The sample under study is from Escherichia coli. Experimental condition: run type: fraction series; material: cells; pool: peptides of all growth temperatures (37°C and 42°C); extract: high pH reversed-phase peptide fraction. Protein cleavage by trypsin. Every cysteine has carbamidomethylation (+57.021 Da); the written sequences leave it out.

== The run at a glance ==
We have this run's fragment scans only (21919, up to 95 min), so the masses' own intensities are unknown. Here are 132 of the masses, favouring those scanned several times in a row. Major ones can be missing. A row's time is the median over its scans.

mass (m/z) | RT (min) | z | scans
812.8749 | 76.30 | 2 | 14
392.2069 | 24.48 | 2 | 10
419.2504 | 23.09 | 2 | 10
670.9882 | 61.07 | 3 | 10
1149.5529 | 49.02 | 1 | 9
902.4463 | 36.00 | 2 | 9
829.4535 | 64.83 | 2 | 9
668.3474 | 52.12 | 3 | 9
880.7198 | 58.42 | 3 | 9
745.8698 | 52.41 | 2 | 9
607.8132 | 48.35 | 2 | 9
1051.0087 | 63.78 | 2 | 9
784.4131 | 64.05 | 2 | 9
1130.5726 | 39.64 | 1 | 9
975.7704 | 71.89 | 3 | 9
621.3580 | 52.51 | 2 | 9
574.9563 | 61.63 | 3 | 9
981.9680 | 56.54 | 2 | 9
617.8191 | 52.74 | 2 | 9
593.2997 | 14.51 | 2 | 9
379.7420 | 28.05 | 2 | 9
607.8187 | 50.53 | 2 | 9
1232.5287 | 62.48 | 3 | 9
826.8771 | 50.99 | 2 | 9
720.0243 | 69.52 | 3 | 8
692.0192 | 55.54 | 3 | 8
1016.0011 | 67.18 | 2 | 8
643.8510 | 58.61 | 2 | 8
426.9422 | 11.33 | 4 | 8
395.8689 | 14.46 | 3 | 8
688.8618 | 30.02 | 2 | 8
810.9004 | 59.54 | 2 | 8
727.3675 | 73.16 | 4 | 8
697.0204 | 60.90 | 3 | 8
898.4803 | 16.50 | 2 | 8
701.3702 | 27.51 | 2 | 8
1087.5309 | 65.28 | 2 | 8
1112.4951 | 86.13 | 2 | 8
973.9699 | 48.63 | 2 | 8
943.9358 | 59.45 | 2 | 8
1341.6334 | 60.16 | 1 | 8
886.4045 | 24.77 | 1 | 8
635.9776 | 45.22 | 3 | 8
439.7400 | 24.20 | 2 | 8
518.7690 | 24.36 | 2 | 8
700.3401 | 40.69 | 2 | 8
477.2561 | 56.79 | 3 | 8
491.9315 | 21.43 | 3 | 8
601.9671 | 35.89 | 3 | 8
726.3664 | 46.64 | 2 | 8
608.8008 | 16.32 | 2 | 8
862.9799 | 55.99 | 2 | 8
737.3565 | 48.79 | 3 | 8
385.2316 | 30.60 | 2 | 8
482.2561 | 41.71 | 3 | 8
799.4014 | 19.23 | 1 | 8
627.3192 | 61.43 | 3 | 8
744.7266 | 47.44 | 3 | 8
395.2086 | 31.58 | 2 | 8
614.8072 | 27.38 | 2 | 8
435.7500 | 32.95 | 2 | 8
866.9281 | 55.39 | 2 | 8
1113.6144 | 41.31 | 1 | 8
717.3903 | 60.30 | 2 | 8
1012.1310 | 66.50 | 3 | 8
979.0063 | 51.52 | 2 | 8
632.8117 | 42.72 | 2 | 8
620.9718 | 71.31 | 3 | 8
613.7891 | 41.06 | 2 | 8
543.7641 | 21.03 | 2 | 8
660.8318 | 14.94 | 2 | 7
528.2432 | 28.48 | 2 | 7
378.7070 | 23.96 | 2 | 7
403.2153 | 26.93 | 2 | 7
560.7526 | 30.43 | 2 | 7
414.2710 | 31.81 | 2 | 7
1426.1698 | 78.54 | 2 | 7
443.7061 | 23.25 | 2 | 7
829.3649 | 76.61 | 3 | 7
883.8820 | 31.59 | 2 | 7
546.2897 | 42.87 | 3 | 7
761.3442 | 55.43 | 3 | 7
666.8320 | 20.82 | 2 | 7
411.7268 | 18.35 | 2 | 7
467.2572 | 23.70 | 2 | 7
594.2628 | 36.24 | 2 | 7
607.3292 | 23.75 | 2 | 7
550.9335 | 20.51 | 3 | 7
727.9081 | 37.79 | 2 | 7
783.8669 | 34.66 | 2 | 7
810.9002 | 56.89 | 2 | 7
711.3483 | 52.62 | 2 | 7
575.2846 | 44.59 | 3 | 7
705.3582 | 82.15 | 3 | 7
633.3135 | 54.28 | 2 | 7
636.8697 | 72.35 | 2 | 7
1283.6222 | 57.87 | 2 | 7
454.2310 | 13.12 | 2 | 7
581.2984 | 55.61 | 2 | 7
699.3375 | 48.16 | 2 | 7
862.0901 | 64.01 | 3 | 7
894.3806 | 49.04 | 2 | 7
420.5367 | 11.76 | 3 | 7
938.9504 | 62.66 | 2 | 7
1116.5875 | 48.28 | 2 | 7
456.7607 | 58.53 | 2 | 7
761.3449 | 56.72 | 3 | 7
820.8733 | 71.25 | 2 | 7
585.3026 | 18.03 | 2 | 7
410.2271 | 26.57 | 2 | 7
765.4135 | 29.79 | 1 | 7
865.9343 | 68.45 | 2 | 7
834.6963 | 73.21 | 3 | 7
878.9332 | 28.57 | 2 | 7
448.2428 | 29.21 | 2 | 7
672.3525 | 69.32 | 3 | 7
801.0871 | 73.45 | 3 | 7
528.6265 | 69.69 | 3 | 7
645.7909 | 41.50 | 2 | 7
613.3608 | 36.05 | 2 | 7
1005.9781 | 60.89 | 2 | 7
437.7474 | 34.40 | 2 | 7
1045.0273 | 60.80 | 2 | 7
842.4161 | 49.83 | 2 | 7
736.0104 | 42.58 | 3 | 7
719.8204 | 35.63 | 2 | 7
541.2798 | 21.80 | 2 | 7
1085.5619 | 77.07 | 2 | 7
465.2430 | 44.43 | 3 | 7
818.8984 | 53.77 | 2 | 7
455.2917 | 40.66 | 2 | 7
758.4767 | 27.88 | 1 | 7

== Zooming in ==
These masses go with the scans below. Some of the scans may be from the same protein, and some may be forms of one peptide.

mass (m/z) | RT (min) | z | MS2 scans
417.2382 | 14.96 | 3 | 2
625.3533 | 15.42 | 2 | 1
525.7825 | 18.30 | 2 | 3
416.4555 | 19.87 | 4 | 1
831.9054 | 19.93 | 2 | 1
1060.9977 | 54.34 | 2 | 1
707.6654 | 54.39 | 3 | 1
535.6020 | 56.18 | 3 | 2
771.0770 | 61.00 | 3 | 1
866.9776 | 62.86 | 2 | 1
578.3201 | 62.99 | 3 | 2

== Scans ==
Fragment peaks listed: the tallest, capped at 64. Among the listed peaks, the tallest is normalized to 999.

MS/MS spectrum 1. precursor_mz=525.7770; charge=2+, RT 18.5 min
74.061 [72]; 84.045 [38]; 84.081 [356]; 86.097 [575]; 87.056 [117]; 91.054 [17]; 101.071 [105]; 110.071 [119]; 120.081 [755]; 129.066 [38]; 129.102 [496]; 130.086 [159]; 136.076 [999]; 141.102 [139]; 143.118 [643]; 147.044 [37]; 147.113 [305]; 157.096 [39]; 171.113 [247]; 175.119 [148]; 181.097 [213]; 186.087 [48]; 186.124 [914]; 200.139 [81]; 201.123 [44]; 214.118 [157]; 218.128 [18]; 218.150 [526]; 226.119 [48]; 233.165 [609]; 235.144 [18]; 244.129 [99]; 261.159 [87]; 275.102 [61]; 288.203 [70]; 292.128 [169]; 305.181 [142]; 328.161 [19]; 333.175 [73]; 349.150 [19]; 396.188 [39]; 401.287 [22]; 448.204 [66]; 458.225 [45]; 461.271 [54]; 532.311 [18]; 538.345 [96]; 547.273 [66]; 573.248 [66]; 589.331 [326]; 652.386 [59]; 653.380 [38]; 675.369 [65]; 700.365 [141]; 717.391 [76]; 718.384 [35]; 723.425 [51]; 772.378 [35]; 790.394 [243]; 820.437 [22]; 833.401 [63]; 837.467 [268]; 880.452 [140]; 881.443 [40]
Fragment annotation: y1 at 147.113, y2 at 218.150, y3 at 333.175, y4 at 448.204, y5 at 547.273, y6 at 675.369, y7 at 790.394, b2 at 261.159, b6 at 718.384, b7 at 833.401, y1-H2O at 129.102, y1-NH3 at 130.086, y2-H2O at 200.139, y2-NH3 at 201.123, y7-H2O at 772.378, b4-NH3++ at 244.129, b6-H2O at 700.365, a2 at 233.165, int DKVN[Deamidated] at 458.225, immonium K-NH3 at 84.081, immonium L/I at 86.097, immonium F at 120.081
Matches: {"FIDKVN[Deamidated]DAK": 0.99}

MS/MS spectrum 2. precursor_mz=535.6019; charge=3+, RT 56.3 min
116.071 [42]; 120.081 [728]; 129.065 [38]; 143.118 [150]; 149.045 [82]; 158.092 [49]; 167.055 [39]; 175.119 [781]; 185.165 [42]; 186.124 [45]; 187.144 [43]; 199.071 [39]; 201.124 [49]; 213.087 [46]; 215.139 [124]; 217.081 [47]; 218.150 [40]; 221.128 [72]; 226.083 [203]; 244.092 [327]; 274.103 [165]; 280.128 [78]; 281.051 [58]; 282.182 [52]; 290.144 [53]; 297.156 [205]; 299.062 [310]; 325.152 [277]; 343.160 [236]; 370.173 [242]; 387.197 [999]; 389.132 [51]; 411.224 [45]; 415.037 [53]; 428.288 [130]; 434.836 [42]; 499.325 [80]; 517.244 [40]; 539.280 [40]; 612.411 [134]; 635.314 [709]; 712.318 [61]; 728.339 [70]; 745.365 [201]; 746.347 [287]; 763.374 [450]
Fragment annotation: y1 at 175.119, y2 at 290.144, y3 at 387.197, y5 at 635.314, y6 at 763.374, b2 at 244.092, b3 at 343.160, y1-NH3 at 158.092, y3-NH3 at 370.173, y4-NH3 at 517.244, y6-H2O at 745.365, y6-NH3 at 746.347, b2-H2O at 226.083, b3-H2O at 325.152, b5-H2O at 539.280, b7-NH3 at 712.318, int LT-CO at 187.144, int TD-H2O at 199.071, int PD at 213.087, int LT at 215.139, int TD at 217.081, int TDG at 274.103, immonium F at 120.081
Matches: {"ENVLTDGIQTFPDR": 0.99}

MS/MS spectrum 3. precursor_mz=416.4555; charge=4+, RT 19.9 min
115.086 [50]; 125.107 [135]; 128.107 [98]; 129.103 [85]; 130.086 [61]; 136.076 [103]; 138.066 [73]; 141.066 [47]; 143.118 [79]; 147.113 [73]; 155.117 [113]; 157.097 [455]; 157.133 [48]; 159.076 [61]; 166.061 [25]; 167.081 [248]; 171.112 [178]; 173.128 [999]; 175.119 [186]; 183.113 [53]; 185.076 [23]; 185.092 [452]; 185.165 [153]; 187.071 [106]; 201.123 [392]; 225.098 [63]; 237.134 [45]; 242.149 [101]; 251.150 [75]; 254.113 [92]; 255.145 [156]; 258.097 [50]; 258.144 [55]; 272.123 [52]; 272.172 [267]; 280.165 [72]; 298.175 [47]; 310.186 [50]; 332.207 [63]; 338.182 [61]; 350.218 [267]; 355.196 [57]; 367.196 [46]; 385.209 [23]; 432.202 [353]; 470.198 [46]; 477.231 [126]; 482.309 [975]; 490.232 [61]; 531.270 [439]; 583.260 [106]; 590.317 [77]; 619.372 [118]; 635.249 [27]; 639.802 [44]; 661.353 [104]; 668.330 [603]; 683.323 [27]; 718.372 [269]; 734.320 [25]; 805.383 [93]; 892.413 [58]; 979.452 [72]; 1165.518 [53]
Fragment annotation: y1 at 175.119, y2 at 272.172, y3 at 432.202, y4 at 531.270, y5 at 668.330, y6 at 805.383, y7 at 892.413, y8 at 979.452, y8++ at 490.232, y10 at 1165.518, y10++ at 583.260, y11++ at 639.802, y12++ at 683.323, b2 at 201.123, b3 at 298.175, b4 at 385.209, y2-NH3 at 255.145, b2-H2O at 183.113, b3-H2O at 280.165, b4-H2O at 367.196, a2 at 173.128, int LG-CO at 143.118, int SP-CO at 157.097, int GE-CO at 159.076, int SP-H2O at 167.081, int LG at 171.112, int SP at 185.092, int GE at 187.071, int SH at 225.098, int HV at 237.134, int SPS-H2O at 254.113, int SLG at 258.144, int SPS at 272.123, int PSLG at 355.196
Matches: {"LSPSLGESSHHVCPR": 0.99}

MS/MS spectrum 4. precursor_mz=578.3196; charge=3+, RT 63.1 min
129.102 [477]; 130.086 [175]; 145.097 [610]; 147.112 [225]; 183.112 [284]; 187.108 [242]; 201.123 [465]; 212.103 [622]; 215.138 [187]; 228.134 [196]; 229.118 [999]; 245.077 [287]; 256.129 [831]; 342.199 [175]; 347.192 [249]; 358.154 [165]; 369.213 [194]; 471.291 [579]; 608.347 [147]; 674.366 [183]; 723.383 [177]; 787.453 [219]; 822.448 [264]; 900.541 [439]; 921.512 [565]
Fragment annotation: y1 at 147.112, y4 at 471.291, y5 at 608.347, y6 at 723.383, y7 at 822.448, y8 at 921.512, b2 at 229.118, b3 at 358.154, y1-H2O at 129.102, y1-NH3 at 130.086, a2 at 201.123, int QV at 228.134, int DE at 245.077, int LDL at 342.199
Matches: {"LDELDLIVVDHPQVK": 0.99}

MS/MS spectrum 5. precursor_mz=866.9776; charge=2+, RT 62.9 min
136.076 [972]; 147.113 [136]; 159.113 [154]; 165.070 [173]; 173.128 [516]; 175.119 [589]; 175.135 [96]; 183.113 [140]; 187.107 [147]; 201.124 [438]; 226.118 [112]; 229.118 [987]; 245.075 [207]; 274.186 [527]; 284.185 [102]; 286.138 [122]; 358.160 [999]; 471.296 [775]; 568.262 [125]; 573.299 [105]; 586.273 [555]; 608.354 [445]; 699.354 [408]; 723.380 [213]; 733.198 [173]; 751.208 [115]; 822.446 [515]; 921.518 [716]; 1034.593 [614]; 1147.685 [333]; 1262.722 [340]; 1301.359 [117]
Same neutral mass as scan 4, at another charge and at about the same time. Recurring here: that scan's b2, b3, y1, y4, y5, y6, y7 and y8.
Fragment annotation: y1 at 147.113, y4 at 471.296, y5 at 608.354, y6 at 723.380, y7 at 822.446, y8 at 921.518, y9 at 1034.593, y10 at 1147.685, y11 at 1262.722, b2 at 229.118, b3 at 358.160, b5 at 586.273, b6 at 699.354, b5-H2O at 568.262, a2 at 201.124, int PQ at 226.118, int DE at 245.075
Matches: {"LDELDLIVVDHPQVK": 0.99}

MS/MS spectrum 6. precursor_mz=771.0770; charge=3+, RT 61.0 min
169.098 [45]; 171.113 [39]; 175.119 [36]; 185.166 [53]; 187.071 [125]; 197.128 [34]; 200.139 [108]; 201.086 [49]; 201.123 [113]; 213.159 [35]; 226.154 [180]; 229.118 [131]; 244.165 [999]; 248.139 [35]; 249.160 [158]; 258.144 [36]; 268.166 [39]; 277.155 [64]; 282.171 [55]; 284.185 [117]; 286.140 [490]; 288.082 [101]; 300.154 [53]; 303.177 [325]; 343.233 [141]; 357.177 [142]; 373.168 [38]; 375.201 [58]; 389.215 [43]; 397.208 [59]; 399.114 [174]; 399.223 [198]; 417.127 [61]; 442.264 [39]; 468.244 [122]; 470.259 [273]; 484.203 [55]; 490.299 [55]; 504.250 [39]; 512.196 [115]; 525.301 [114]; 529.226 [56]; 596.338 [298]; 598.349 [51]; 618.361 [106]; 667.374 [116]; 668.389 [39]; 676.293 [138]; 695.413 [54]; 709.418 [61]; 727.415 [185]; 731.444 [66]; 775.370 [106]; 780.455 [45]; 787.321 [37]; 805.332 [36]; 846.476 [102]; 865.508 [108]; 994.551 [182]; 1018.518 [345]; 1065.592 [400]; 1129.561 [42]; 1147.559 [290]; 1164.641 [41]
Fragment annotation: y2 at 244.165, y3 at 343.233, y4 at 490.299, y5 at 618.361, y6 at 731.444, y7 at 846.476, b2 at 187.071, b3 at 286.140, b4 at 399.223, b5 at 470.259, b6 at 598.349, b7 at 695.413, b9 at 865.508, b10 at 994.551, b11 at 1065.592, y2-H2O at 226.154, y10-NH3 at 1129.561, a3 at 258.144, a5 at 442.264, int PA at 169.098, int AV at 171.113, int VL-CO at 185.166, int VP at 197.128, int AK at 200.139, int EA at 201.086, int VE-CO at 201.123, int VL at 213.159, int VE at 229.118, int PAV at 268.166, int AVE at 300.154, int DIQ at 357.177, int QFV at 375.201, int IQF at 389.215, int PAVE at 397.208, int PAVEA at 468.244
Matches: {"ADVLAKPAVEAVENGDIQFVPK via the M+1 peak": 0.90}

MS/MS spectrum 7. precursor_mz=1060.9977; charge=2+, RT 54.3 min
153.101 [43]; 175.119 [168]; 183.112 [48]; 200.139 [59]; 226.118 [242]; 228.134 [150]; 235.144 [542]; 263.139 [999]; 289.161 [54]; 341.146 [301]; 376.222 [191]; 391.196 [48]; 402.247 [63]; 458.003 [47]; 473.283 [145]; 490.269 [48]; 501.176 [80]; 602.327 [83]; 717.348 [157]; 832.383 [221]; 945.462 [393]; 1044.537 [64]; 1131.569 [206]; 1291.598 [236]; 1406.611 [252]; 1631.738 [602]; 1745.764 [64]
Fragment annotation: y1 at 175.119, y2 at 289.161, y3 at 402.247, y4 at 473.283, y5 at 602.327, y6 at 717.348, y7 at 832.383, y8 at 945.462, y9 at 1044.537, y10 at 1131.569, y11 at 1291.598, y12 at 1406.611, y14 at 1631.738, y15 at 1745.764, b2 at 263.139, b3 at 376.222, b4 at 490.269, a2 at 235.144, int LN-CO at 200.139, int PQ at 226.118, int LN at 228.134, int PQD at 341.146, int YLN at 391.196, int PQDC at 501.176
Matches: {"VYLNPQDCSVIN[Deamidated]DEALNR": 0.99}

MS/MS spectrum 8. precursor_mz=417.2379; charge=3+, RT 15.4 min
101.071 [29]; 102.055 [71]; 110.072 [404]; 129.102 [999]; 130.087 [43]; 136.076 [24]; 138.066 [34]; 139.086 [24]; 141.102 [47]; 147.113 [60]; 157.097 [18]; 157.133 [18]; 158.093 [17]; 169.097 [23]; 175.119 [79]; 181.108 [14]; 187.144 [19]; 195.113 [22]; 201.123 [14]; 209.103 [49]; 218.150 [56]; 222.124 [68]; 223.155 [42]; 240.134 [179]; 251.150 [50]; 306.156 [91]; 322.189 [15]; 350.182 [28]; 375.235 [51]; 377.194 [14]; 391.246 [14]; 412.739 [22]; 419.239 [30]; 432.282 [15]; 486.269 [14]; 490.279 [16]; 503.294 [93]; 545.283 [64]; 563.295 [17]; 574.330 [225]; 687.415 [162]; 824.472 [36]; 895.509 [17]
Fragment annotation: y1 at 175.119, y3 at 375.235, y4 at 503.294, y5 at 574.330, y6 at 687.415, y7 at 824.472, y7++ at 412.739, y8 at 895.509, b5 at 563.295, y1-NH3 at 158.093, y4-NH3 at 486.269, b2-H2O at 240.134, b3-H2O++ at 169.097, b5-H2O at 545.283, a1 at 102.055, int AH-CO at 181.108, int SI at 201.123, int AH at 209.103, int HL-CO at 223.155, int HL at 251.150, int PAH at 306.156, int AHL at 322.189, int PAHL at 419.239, int PAHLA at 490.279, immonium Q at 101.071, immonium H at 110.072
Matches: {"EKPAHLAQSIR": 0.99}

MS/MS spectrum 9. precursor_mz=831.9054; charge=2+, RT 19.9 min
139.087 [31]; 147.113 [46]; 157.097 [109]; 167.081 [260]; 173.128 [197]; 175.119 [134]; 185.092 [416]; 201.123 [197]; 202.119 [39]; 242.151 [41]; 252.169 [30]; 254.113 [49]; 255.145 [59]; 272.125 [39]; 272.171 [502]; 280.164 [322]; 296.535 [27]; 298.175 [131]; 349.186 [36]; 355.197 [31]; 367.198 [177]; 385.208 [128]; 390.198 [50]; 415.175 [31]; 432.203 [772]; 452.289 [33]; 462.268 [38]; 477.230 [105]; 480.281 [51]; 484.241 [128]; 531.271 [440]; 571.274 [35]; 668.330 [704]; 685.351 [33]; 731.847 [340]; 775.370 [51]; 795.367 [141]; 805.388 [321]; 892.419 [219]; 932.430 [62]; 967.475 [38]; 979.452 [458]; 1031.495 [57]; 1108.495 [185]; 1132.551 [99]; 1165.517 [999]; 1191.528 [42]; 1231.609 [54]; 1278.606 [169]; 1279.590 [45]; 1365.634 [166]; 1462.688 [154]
Same neutral mass as scan 3, at another charge and at about the same time. The peaks in common include scan 3's y2, y3, y4, y5, y6, y7, y8 and y10.
Fragment annotation: y1 at 175.119, y2 at 272.171, y3 at 432.203, y4 at 531.271, y5 at 668.330, y6 at 805.388, y7 at 892.419, y8 at 979.452, y9 at 1108.495, y10 at 1165.517, y11 at 1278.606, y12 at 1365.634, y13 at 1462.688, y13++ at 731.847, y14++ at 775.370, b2 at 201.123, b3 at 298.175, b4 at 385.208, b12 at 1231.609, y2-NH3 at 255.145, y3-NH3 at 415.175, b3-H2O at 280.164, b4-H2O at 367.198, b5-H2O at 480.281, a2 at 173.128, int SP-CO at 157.097, int SP-H2O at 167.081, int SP at 185.092, int SPS-H2O at 254.113, int SPS at 272.125, int PSLG at 355.197, int PSLGE at 484.241, int PSLGES at 571.274
Matches: {"LSPSLGESSHHVCPR": 0.99}

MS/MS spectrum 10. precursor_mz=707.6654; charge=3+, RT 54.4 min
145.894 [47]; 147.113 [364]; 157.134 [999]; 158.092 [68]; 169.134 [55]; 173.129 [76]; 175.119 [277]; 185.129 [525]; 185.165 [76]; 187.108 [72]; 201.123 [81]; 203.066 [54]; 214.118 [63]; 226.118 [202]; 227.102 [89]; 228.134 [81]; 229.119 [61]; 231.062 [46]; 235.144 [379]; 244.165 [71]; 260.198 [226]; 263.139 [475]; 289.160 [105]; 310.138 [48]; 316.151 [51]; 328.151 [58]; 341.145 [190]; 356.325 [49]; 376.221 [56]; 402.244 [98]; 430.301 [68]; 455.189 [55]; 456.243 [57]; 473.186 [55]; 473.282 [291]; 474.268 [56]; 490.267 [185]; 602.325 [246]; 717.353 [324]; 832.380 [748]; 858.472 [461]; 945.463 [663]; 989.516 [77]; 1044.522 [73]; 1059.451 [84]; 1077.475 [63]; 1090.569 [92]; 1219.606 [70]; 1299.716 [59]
The same neutral mass as scan 7, in a different charge state and at about the same time. Recurring here: that scan's y2, y3, y4, y5, y6, y7, y8 and y9.
Fragment annotation: y1 at 175.119, y2 at 289.160, y3 at 402.244, y4 at 473.282, y5 at 602.325, y6 at 717.353, y7 at 832.380, y8 at 945.463, y9 at 1044.522, b2 at 263.139, b3 at 376.221, b4 at 490.267, b9 at 1077.475, y1-NH3 at 158.092, b9-H2O at 1059.451, a2 at 235.144, int AL-CO at 157.134, int AL at 185.129, int SV at 187.108, int IN[Deamidated]-CO at 201.123, int N[Deamidated]D-CO at 203.066, int PQ at 226.118, int LN at 228.134, int IN[Deamidated] at 229.119, int N[Deamidated]D at 231.062, int PQD at 341.145, int NPQD at 455.189, int IN[Deamidated]DE at 473.186
Matches: {"VYLNPQDCSVIN[Deamidated]DEALNR": 0.99}

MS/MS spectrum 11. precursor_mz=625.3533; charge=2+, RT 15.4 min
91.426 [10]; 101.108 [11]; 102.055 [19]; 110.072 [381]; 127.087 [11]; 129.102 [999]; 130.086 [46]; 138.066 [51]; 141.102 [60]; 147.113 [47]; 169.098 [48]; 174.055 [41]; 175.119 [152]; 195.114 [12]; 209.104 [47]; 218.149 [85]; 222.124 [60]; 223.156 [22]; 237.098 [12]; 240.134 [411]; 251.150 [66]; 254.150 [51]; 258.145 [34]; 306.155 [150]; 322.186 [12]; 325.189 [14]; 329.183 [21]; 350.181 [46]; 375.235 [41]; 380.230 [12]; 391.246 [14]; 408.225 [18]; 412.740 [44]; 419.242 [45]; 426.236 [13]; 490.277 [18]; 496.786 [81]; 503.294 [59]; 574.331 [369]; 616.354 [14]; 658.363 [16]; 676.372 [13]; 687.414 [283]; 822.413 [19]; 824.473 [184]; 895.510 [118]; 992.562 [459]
Same neutral mass as scan 8, at another charge and at about the same time. Recurring here: that scan's y1, y3, y4, y5, y6, y7, y7++ and y8.
Fragment annotation: y1 at 175.119, y3 at 375.235, y4 at 503.294, y5 at 574.331, y6 at 687.414, y7 at 824.473, y7++ at 412.740, y8 at 895.510, y9 at 992.562, y9++ at 496.786, b2 at 258.145, b4 at 426.236, b6 at 676.372, b2-H2O at 240.134, b4-H2O at 408.225, b6-H2O at 658.363, a1 at 102.055, precursor-H2O++ at 616.354, int PA-CO at 141.102, int PA at 169.098, int AH at 209.104, int HL-CO at 223.156, int HL at 251.150, int PAH at 306.155, int AHL at 322.186, int QSI at 329.183, int PAHL at 419.242, int PAHLA at 490.277, immonium K at 101.108, immonium H at 110.072
Matches: {"EKPAHLAQSIR": 0.99}

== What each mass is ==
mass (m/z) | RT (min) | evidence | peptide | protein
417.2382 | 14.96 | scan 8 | EKPAHLAQSIR | yeaD
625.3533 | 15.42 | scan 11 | EKPAHLAQSIR | yeaD
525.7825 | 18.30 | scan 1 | FIDKVN[Deamidated]DAK | yeaD
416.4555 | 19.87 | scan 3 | LSPSLGESSHHVCPR | rne
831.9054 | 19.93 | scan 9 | LSPSLGESSHHVCPR | rne
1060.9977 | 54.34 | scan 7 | VYLNPQDCSVIN[Deamidated]DEALNR | yeaD
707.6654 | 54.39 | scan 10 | VYLNPQDCSVIN[Deamidated]DEALNR | yeaD
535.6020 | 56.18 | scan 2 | ENVLTDGIQTFPDR | yeaD
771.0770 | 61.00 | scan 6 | ADVLAKPAVEAVENGDIQFVPK via the M+1 peak | valS
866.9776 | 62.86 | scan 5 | LDELDLIVVDHPQVK | yeaD
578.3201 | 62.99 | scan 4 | LDELDLIVVDHPQVK | yeaD

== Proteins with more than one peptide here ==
- Scans 1, 2, 4, 5, 7, 8, 10 and 11: 5 peptides of Putative glucose-6-phosphate 1-epimerase (yeaD, P39173). These scans cover residues 23-37, 184-206, 210-227 and 280-290 of its 294 residues.